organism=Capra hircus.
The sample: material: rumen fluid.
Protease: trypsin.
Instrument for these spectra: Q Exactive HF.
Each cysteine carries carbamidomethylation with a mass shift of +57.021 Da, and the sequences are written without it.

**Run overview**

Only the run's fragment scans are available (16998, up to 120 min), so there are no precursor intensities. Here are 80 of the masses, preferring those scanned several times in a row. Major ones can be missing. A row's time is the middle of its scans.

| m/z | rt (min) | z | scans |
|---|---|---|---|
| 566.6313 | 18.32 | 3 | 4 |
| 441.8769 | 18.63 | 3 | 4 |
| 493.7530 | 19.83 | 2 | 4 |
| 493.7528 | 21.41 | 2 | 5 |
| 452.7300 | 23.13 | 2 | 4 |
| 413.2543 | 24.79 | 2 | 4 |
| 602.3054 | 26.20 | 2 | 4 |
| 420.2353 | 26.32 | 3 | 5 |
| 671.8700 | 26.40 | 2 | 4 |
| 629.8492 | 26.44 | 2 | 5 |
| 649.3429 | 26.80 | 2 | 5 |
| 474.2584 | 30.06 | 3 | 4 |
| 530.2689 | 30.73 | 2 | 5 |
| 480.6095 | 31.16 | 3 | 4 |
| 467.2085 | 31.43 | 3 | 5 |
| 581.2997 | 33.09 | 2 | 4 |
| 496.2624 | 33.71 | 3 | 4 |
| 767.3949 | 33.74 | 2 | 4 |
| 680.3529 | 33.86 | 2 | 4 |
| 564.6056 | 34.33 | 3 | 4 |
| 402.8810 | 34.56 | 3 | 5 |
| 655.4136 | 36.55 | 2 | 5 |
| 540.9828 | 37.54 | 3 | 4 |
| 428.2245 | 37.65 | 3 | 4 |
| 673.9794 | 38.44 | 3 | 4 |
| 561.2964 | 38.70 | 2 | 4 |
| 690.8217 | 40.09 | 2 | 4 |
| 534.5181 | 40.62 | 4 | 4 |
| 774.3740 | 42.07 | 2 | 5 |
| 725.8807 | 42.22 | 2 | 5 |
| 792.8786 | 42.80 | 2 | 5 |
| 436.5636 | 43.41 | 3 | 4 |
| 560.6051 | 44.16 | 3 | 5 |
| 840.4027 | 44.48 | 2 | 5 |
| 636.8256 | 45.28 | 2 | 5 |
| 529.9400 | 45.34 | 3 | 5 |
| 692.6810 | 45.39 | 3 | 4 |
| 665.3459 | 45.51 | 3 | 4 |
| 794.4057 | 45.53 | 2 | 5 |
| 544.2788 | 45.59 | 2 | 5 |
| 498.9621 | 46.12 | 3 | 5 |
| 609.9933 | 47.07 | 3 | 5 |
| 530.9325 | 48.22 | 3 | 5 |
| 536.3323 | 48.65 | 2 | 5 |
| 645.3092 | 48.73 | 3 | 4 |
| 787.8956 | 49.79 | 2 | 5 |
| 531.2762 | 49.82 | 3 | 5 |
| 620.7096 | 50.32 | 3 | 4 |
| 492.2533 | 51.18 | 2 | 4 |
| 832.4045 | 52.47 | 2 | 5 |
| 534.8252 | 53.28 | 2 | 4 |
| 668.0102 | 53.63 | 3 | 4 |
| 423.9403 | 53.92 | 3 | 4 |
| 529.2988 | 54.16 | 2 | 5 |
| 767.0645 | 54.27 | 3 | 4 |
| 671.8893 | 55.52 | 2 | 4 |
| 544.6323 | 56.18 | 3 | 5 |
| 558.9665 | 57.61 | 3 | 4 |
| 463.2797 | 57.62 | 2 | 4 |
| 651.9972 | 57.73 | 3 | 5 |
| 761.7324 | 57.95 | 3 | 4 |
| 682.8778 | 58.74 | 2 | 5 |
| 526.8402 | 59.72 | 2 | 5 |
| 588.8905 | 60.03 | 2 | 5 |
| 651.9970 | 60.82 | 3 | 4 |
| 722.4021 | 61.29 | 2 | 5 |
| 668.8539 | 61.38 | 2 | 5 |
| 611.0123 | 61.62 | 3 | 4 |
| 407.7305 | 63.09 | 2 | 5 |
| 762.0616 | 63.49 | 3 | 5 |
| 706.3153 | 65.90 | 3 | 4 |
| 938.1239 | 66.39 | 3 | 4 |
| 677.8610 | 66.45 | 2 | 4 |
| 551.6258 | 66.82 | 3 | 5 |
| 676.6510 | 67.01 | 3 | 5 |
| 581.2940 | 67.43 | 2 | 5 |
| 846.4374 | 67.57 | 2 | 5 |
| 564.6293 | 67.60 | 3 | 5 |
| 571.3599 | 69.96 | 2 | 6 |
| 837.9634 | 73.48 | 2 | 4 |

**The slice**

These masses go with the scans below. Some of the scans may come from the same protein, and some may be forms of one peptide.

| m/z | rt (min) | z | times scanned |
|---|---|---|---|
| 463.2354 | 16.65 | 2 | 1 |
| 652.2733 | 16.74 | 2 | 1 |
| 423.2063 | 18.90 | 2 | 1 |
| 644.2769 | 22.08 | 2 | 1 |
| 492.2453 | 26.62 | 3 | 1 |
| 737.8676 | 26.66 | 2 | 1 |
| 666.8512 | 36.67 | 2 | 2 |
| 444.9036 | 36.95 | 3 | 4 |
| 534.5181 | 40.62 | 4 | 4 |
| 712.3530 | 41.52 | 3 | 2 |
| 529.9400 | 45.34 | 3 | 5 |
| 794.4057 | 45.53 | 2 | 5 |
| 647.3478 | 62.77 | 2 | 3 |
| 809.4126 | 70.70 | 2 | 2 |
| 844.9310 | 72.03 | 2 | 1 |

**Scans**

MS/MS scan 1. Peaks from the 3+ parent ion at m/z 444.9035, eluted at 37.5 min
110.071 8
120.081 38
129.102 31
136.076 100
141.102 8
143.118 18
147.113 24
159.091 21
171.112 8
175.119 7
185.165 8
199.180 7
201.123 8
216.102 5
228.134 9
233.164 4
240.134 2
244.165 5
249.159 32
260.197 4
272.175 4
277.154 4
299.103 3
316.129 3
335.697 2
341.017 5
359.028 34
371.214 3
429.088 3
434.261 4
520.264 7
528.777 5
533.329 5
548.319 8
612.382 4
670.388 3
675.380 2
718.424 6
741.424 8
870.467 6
Best match: YLWEAHVSSLK
Probability correct: 99%
Protein: Chromosome 6 open reading frame 58 (C6orf58, A0A452EIP5)
Marked peaks: 147.11 is y1+ +K, 260.20 is y2+ +L, 434.26 is y4+ +SS, 533.33 is y5+ +V, 670.39 is y6+ +H, 335.70 is y6++, 741.42 is y7+ +A, 371.21 is y7++, 870.47 is y8+ +E, 528.78 is y9++ +W, 277.15 is b2+ +YL, 129.10 is y1-H2O+, 520.26 is y9-NH3++, 249.16 is a2+, 201.12 is int SL, 316.13 is int WE, 110.07 is imm(H), 136.08 is imm(Y), 159.09 is imm(W)

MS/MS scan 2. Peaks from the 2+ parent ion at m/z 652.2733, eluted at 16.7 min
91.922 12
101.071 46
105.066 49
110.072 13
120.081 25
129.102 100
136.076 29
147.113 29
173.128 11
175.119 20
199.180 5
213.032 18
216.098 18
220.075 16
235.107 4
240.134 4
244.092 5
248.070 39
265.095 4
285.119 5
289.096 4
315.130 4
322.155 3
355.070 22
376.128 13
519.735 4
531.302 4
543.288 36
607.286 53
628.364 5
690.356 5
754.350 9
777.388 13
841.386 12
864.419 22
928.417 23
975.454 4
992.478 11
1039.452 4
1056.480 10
Best match: SCQSSFPSTM(ox)R
Probability correct: 99%
Protein: Chromosome 6 open reading frame 58 (C6orf58, A0A452EIP5)
Marked peaks: 175.12 is y1+ +R, 322.16 is y2+ +M(ox), 607.29 is y5+ +PST, 754.35 is y6+ +F, 841.39 is y7+ +S, 928.42 is y8+ +S, 1056.48 is y9+ +Q, 248.07 is b2+ +SC, 376.13 is b3+ +Q, 543.29 is y5-CH4SO+, 690.36 is y6-CH4SO+, 777.39 is y7-CH4SO+, 864.42 is y8-CH4SO+, 992.48 is y9-CH4SO+, 1039.45 is y9-NH3+, 519.74 is y9-H2O++, 220.08 is a2+, 101.07 is imm(Q), 120.08 is imm(F)

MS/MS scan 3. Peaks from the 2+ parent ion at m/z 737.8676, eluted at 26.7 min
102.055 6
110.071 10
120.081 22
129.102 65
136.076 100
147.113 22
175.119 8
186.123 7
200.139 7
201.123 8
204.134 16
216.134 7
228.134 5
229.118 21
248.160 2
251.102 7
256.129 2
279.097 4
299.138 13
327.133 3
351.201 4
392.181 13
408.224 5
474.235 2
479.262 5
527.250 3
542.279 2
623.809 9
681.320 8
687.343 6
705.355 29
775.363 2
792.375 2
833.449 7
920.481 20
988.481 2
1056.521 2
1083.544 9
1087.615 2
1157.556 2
Best match: LDYYSKPEAGFGK
Probability correct: 99%
Protein: Chromosome 6 open reading frame 58 (C6orf58, A0A452EIP5)
Marked peaks: 147.11 is y1+ +K, 204.13 is y2+ +G, 351.20 is y3+ +F, 408.22 is y4+ +G, 479.26 is y5+ +A, 705.36 is y7+ +PE, 833.45 is y8+ +K, 920.48 is y9+ +S, 1083.54 is y10+ +Y, 542.28 is y10++, 623.81 is y11++ +Y, 681.32 is y12++ +D, 229.12 is b2+ +LD, 392.18 is b3+ +Y, 129.10 is y1-H2O+, 186.12 is y2-H2O+, 687.34 is y7-H2O+, 201.12 is a2+, 216.13 is int SK, 251.10 is int YS, 279.10 is int DY, 299.14 is int YY-CO, 327.13 is int YY, 102.06 is imm(E), 120.08 is imm(F), 136.08 is imm(Y)

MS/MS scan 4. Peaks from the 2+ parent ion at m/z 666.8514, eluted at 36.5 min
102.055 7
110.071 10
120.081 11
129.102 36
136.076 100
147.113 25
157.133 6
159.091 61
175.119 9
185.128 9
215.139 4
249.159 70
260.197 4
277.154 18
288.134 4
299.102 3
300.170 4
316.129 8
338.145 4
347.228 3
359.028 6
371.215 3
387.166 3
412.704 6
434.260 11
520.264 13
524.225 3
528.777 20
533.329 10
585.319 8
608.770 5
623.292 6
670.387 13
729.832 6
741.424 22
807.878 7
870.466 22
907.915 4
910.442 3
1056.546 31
Same neutral mass as scan 1, in a different charge state. The peaks in common include scan 1's y2+, y4+, y5+, y6+, y7+, y7++, y8+ and y9++.
Best match: YLWEAHVSSLK
Probability correct: 99%
Protein: Chromosome 6 open reading frame 58 (C6orf58, A0A452EIP5)
Marked peaks: 147.11 is y1+ +K, 260.20 is y2+ +L, 347.23 is y3+ +S, 434.26 is y4+ +S, 533.33 is y5+ +V, 670.39 is y6+ +H, 741.42 is y7+ +A, 371.22 is y7++, 870.47 is y8+ +E, 1056.55 is y9+ +W, 528.78 is y9++, 585.32 is y10++ +L, 277.15 is b2+ +YL, 129.10 is y1-H2O+, 520.26 is y9-NH3++, 249.16 is a2+, 288.13 is int WE-CO, 300.17 is int LW, 316.13 is int WE, 338.15 is int EAH, 387.17 is int WEA, 524.23 is int WEAH, 102.06 is imm(E), 110.07 is imm(H), 136.08 is imm(Y), 159.09 is imm(W)

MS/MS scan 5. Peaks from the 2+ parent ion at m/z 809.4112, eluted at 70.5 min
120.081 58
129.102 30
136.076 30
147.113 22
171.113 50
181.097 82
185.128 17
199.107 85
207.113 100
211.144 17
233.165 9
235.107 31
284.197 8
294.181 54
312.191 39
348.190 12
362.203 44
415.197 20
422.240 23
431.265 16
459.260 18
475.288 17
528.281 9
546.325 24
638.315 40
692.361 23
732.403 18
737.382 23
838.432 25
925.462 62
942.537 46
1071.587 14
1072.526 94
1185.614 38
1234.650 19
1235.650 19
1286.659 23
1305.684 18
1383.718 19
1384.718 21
Best match: SFPTIFSTVSEFQK
Probability correct: 98%
Protein: Chromosome 6 open reading frame 58 (C6orf58, A0A452EIP5)
Marked peaks: 147.11 is y1+ +K, 422.24 is y3+ +FQ, 638.32 is y5+ +SE, 737.38 is y6+ +V, 838.43 is y7+ +T, 925.46 is y8+ +S, 1072.53 is y9+ +F, 1185.61 is y10+ +I, 1286.66 is y11+ +T, 1383.72 is y12+ +P, 692.36 is y12++, 235.11 is b2+ +SF, 129.10 is y1-H2O+, 415.20 is b4-H2O+, 528.28 is b5-H2O+, 207.11 is a2+, 171.11 is int PT-CO, 181.10 is int PT-H2O, 199.11 is int PT, 294.18 is int PTI-H2O, 312.19 is int PTI, 348.19 is int IFS, 459.26 is int FPTI, 120.08 is imm(F), 1384.72 is y12+ iso1

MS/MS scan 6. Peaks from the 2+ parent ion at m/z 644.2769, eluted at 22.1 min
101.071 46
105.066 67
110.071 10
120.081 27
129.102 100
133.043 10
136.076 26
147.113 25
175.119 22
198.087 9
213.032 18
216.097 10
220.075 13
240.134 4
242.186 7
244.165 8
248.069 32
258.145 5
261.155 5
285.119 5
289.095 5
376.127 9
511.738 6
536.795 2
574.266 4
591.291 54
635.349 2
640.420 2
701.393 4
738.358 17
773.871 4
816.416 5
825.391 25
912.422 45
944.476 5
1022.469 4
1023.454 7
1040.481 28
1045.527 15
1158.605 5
Relative to scan 2, the neutral mass is about 15.99 Da lighter. Shared peaks include that scan's b2+, b3+ and y1+. Shifted by that mass: that scan's y5+ to 591.29, y6+ to 738.36, y7+ to 825.39, y8+ to 912.42, y9+ to 1040.48.
Best match: SCQSSFPSTMR
Probability correct: 99%
Protein: Chromosome 6 open reading frame 58 (C6orf58, A0A452EIP5)
Marked peaks: 175.12 is y1+ +R, 591.29 is y5+, 738.36 is y6+ +F, 825.39 is y7+ +S, 912.42 is y8+ +S, 1040.48 is y9+ +Q, 248.07 is b2+ +SC, 376.13 is b3+ +Q, 574.27 is y5-NH3+, 1022.47 is y9-H2O+, 1023.45 is y9-NH3+, 511.74 is y9-H2O++, 220.08 is a2+, 198.09 is int QS-H2O, 216.10 is int QS, 289.10 is int CQ, 101.07 is imm(Q), 120.08 is imm(F), 133.04 is imm(C(cam))

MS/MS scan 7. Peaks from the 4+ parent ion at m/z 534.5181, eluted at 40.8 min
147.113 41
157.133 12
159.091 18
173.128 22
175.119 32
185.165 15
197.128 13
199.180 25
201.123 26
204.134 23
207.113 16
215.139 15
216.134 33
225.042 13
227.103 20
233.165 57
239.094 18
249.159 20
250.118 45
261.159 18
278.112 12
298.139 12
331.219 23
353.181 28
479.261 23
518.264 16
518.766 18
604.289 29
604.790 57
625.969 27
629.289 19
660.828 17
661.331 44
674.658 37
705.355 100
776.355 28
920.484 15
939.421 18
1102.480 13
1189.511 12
Against scan 3, this peptide measures about 660.32 Da heavier. Shared peaks include that scan's y1+, y2+, y5+, y7+ and y9+.
Best match: IFEDRLDYYSKPEAGFGK
Probability correct: 90%
Protein: Chromosome 6 open reading frame 58 (C6orf58, A0A452EIP5)
Marked peaks: 147.11 is y1+ +K, 204.13 is y2+ +G, 479.26 is y5+ +AGF, 705.36 is y7+ +PE, 353.18 is y7++, 920.48 is y9+ +SK, 674.66 is y17+++, 261.16 is b2+ +IF, 661.33 is b5+ +EDR, 233.17 is a2+, 298.14 is int PEA

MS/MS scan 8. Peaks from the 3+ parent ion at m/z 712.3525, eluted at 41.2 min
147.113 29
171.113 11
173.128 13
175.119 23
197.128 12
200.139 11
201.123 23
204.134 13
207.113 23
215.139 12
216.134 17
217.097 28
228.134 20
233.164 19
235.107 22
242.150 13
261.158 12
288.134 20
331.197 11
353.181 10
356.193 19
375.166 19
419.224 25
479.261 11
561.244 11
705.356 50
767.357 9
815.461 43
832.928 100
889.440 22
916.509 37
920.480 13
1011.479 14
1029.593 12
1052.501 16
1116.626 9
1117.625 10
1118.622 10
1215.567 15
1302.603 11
The same neutral mass as scan 7, at another charge and at about the same time. Recurring here: scan 7's b2+, y1+, y2+, y5+, y7+, y7++ and y9+.
Best match: IFEDRLDYYSKPEAGFGK
Probability correct: 99%
Protein: Chromosome 6 open reading frame 58 (C6orf58, A0A452EIP5)
Marked peaks: 147.11 is y1+ +K, 204.13 is y2+ +G, 479.26 is y5+ +AGF, 705.36 is y7+ +PE, 353.18 is y7++, 920.48 is y9+ +SK, 1011.48 is y17++, 261.16 is b2+ +IF, 889.44 is b7+, 1052.50 is b8+ +Y, 1215.57 is b9+ +Y, 1302.60 is b10+ +S, 233.16 is a2+

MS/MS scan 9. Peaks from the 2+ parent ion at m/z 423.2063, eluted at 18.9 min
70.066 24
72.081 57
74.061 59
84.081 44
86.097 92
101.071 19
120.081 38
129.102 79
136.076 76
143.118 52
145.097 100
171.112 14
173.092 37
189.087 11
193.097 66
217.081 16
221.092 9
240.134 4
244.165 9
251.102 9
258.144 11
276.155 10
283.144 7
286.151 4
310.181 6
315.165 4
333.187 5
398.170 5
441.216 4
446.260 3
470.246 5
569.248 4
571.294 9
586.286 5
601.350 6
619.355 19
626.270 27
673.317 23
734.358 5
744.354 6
Best match: TASYFEK
Probability correct: 70%
Protein: Chromosome 6 open reading frame 58 (C6orf58, A0A452EIP5), if the peptide is right
Marked peaks: 276.16 is y2+ +EK, 586.29 is y4+ +YF, 673.32 is y5+ +S, 744.35 is y6+ +A, 173.09 is b2+ +TA, 129.10 is y1-H2O+, 258.14 is y2-H2O+, 74.06 is a1+, 145.10 is a2+, 398.17 is int SYF, 84.08 is imm(K-NH3), 120.08 is imm(F), 136.08 is imm(Y)

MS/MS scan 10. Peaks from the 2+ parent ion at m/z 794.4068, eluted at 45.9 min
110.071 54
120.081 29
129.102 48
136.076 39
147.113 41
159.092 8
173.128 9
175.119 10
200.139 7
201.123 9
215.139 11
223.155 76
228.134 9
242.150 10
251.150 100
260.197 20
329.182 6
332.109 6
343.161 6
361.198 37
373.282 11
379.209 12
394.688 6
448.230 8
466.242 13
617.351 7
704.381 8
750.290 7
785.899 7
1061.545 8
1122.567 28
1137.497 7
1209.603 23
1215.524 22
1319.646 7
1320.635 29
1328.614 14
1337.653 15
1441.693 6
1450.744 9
Best match: HLQSPSSSFEDLLK
Probability correct: 99%
Protein: Chromosome 6 open reading frame 58 (C6orf58, A0A452EIP5)
Marked peaks: 147.11 is y1+ +K, 260.20 is y2+ +L, 373.28 is y3+ +L, 617.35 is y5+ +ED, 1122.57 is y10+, 1209.60 is y11+ +S, 1337.65 is y12+ +Q, 1450.74 is y13+ +L, 251.15 is b2+ +HL, 379.21 is b3+ +Q, 466.24 is b4+ +S, 1215.52 is b11+, 1328.61 is b12+ +L, 1441.69 is b13+ +L, 129.10 is y1-H2O+, 1319.65 is y12-H2O+, 1320.64 is y12-NH3+, 361.20 is b3-H2O+, 448.23 is b4-H2O+, 223.16 is a2+, 785.90 is precursor-NH3++, 242.15 is int LQ, 329.18 is int LQS, 110.07 is imm(H), 120.08 is imm(F)

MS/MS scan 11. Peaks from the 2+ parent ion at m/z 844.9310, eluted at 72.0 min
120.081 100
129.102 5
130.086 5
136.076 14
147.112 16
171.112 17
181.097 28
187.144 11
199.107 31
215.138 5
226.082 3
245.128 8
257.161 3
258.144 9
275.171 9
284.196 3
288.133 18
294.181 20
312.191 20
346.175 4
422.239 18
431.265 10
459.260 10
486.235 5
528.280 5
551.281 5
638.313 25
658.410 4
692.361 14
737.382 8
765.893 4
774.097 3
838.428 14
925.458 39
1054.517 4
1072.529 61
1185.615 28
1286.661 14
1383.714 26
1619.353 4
Against scan 5, the neutral mass is about 71.04 Da heavier. The peaks in common include scan 5's y6+, y7+, y8+, y9+, y10+, y11+, y12+ and y12++.
Best match: ASFPTIFSTVSEFQK
Probability correct: 99%
Protein: Chromosome 6 open reading frame 58 (C6orf58, A0A452EIP5)
Marked peaks: 147.11 is y1+ +K, 275.17 is y2+ +Q, 422.24 is y3+ +F, 551.28 is y4+ +E, 638.31 is y5+ +S, 737.38 is y6+ +V, 838.43 is y7+ +T, 925.46 is y8+ +S, 1072.53 is y9+ +F, 1185.62 is y10+ +I, 1286.66 is y11+ +T, 1383.71 is y12+ +P, 692.36 is y12++, 765.89 is y13++ +F, 129.10 is y1-H2O+, 130.09 is y1-NH3+, 257.16 is y2-H2O+, 258.14 is y2-NH3+, 1054.52 is y9-H2O+, 288.13 is b3-H2O+, 486.24 is b5-H2O+, 171.11 is int PT-CO, 181.10 is int PT-H2O, 187.14 is int TI-CO, 199.11 is int PT, 215.14 is int TI, 245.13 is int FP, 294.18 is int PTI-H2O, 312.19 is int PTI, 346.18 is int FPT, 459.26 is int FPTI, 120.08 is imm(F)

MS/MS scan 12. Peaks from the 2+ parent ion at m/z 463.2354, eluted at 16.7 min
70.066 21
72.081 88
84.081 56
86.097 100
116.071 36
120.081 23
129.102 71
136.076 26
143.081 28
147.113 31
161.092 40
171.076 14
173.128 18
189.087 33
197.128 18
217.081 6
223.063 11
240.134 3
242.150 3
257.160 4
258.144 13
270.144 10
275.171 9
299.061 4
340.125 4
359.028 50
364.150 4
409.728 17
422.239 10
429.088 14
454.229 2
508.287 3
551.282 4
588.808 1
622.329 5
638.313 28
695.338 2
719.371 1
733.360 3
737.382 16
Relative to scan 5, the neutral mass is about 692.35 Da lighter. Shared peaks include scan 5's y1+, y3+, y5+ and y6+.
Best match: STVSEFQK
Probability correct: 99%
Protein: Chromosome 6 open reading frame 58 (C6orf58, A0A452EIP5)
Marked peaks: 147.11 is y1+ +K, 275.17 is y2+ +Q, 422.24 is y3+ +F, 551.28 is y4+ +E, 638.31 is y5+ +S, 737.38 is y6+ +V, 189.09 is b2+ +ST, 129.10 is y1-H2O+, 257.16 is y2-H2O+, 258.14 is y2-NH3+, 719.37 is y6-H2O+, 171.08 is b2-H2O+, 270.14 is b3-H2O+, 161.09 is a2+, 454.23 is precursor-H2O++, 364.15 is int SEF, 72.08 is imm(V), 84.08 is imm(K-NH3), 120.08 is imm(F)

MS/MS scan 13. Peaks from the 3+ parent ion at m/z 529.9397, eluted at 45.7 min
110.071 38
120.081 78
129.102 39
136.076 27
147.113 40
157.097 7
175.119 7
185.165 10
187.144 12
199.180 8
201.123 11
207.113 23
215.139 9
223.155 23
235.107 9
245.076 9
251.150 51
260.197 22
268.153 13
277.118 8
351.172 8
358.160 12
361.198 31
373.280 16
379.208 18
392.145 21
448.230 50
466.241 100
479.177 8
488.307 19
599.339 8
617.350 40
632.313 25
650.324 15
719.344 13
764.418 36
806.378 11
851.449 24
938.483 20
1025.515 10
Same neutral mass as scan 10, at another charge and at about the same time. Recurring here: that scan's b2+, b3+, b4+, y1+, y2+, y3+ and y5+.
Best match: HLQSPSSSFEDLLK
Probability correct: 99%
Protein: Chromosome 6 open reading frame 58 (C6orf58, A0A452EIP5)
Marked peaks: 147.11 is y1+ +K, 260.20 is y2+ +L, 373.28 is y3+ +L, 187.14 is y3++, 488.31 is y4+ +D, 617.35 is y5+ +E, 764.42 is y6+ +F, 851.45 is y7+ +S, 938.48 is y8+ +S, 1025.52 is y9+ +S, 251.15 is b2+ +HL, 379.21 is b3+ +Q, 466.24 is b4+ +S, 650.32 is b6+ +PS, 129.10 is y1-H2O+, 599.34 is y5-H2O+, 361.20 is b3-H2O+, 448.23 is b4-H2O+, 632.31 is b6-H2O+, 719.34 is b7-H2O+, 806.38 is b8-H2O+, 223.16 is a2+, 207.11 is int SF-CO, 235.11 is int SF, 245.08 is int ED, 277.12 is int FE, 358.16 is int EDL, 392.15 is int FED, 479.18 is int SFED, 110.07 is imm(H), 120.08 is imm(F)

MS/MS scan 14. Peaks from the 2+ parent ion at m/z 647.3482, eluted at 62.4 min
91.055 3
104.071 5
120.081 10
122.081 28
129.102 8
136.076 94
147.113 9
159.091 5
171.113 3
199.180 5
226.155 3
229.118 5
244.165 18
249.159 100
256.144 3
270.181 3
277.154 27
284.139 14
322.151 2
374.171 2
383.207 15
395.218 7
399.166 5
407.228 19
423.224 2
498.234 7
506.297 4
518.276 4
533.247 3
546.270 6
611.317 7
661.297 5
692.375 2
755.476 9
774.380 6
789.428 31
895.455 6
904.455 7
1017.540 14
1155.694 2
Best match: YIIDPWVYPK
Probability correct: 99%
Protein: Chromosome 6 open reading frame 58 (C6orf58, A0A452EIP5)
Marked peaks: 147.11 is y1+ +K, 244.17 is y2+ +P, 407.23 is y3+ +Y, 506.30 is y4+ +V, 692.38 is y5+ +W, 789.43 is y6+ +P, 395.22 is y6++, 904.46 is y7+ +D, 1017.54 is y8+ +I, 277.15 is b2+ +YI, 129.10 is y1-H2O+, 226.16 is y2-H2O+, 249.16 is a2+, 229.12 is int ID, 256.14 is int PW-CO, 284.14 is int PW, 383.21 is int PWV, 399.17 is int DPW, 498.23 is int DPWV, 546.27 is int PWVY, 136.08 is imm(Y), 159.09 is imm(W)

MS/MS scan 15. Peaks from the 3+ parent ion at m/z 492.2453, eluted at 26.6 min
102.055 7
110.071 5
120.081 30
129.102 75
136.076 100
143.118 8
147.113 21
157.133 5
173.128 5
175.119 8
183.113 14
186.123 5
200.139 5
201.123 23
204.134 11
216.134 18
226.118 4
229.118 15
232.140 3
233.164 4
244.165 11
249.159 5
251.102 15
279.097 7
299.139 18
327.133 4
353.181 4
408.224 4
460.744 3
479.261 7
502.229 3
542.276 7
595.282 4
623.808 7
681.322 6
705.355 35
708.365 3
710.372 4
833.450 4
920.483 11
Same neutral mass as scan 3, at another charge and at about the same time. Recurring here: scan 3's y4+, y5+, y7+, y8+, y9+, y10++, y11++ and y12++.
Best match: LDYYSKPEAGFGK
Probability correct: 99%
Protein: Chromosome 6 open reading frame 58 (C6orf58, A0A452EIP5)
Marked peaks: 147.11 is y1+ +K, 204.13 is y2+ +G, 408.22 is y4+ +GF, 479.26 is y5+ +A, 705.36 is y7+ +PE, 353.18 is y7++, 833.45 is y8+ +K, 920.48 is y9+ +S, 460.74 is y9++, 542.28 is y10++ +Y, 623.81 is y11++ +Y, 681.32 is y12++ +D, 229.12 is b2+ +LD, 129.10 is y1-H2O+, 186.12 is y2-H2O+, 201.12 is a2+, 216.13 is int SK, 251.10 is int YS, 279.10 is int DY, 299.14 is int YY-CO, 327.13 is int YY, 502.23 is int PEAGF, 102.06 is imm(E), 120.08 is imm(F), 136.08 is imm(Y)

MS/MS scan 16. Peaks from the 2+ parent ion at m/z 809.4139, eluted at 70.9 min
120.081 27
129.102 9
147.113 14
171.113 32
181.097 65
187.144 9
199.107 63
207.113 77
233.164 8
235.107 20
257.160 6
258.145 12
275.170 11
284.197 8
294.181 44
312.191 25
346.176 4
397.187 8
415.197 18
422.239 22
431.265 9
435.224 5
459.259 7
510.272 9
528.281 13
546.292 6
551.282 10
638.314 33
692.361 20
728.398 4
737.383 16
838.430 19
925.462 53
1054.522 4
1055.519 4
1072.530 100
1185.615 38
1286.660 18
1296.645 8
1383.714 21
The same precursor as scan 5 and at about the same time. The peaks in common include that scan's y6+, y7+, y8+, y9+, y10+, y11+, y12+ and y12++.
Best match: SFPTIFSTVSEFQK
Probability correct: 99%
Protein: Chromosome 6 open reading frame 58 (C6orf58, A0A452EIP5)
Marked peaks: 147.11 is y1+ +K, 275.17 is y2+ +Q, 422.24 is y3+ +F, 551.28 is y4+ +E, 638.31 is y5+ +S, 737.38 is y6+ +V, 838.43 is y7+ +T, 925.46 is y8+ +S, 1072.53 is y9+ +F, 1185.62 is y10+ +I, 1286.66 is y11+ +T, 1383.71 is y12+ +P, 692.36 is y12++, 235.11 is b2+ +SF, 546.29 is b5+ +PTI, 129.10 is y1-H2O+, 257.16 is y2-H2O+, 258.15 is y2-NH3+, 1054.52 is y9-H2O+, 415.20 is b4-H2O+, 528.28 is b5-H2O+, 207.11 is a2+, 171.11 is int PT-CO, 181.10 is int PT-H2O, 199.11 is int PT, 294.18 is int PTI-H2O, 312.19 is int PTI, 346.18 is int FPT, 435.22 is int FSTV, 459.26 is int FPTI, 120.08 is imm(F), 1055.52 is y9-H2O+ iso1

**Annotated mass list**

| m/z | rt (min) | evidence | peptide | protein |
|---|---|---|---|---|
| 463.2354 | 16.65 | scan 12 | STVSEFQK | C6orf58 |
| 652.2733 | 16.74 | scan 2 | SCQSSFPSTM(ox)R | C6orf58 |
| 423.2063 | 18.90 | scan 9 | TASYFEK (uncertain) | C6orf58, if the peptide is right |
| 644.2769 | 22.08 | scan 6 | SCQSSFPSTMR | C6orf58 |
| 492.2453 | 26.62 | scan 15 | LDYYSKPEAGFGK | C6orf58 |
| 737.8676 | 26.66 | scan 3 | LDYYSKPEAGFGK | C6orf58 |
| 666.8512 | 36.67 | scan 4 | YLWEAHVSSLK | C6orf58 |
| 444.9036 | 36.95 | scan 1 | YLWEAHVSSLK | C6orf58 |
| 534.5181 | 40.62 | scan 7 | IFEDRLDYYSKPEAGFGK | C6orf58 |
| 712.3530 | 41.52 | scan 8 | IFEDRLDYYSKPEAGFGK | C6orf58 |
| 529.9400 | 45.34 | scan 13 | HLQSPSSSFEDLLK | C6orf58 |
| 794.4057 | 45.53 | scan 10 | HLQSPSSSFEDLLK | C6orf58 |
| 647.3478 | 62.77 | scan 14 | YIIDPWVYPK | C6orf58 |
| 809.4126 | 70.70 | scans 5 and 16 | SFPTIFSTVSEFQK | C6orf58 |
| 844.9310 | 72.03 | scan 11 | ASFPTIFSTVSEFQK | C6orf58 |

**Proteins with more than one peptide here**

- Scans 1, 2, 3, 4, 5, 6, 7, 8, 10, 11, 12, 13, 14, 15 and 16: 9 peptides of Chromosome 6 open reading frame 58 (C6orf58, A0A452EIP5). These scans cover residues 51-60, 175-185, 193-217, 222-239 and 251-265 of its 343 residues. Scan 9 may belong here too.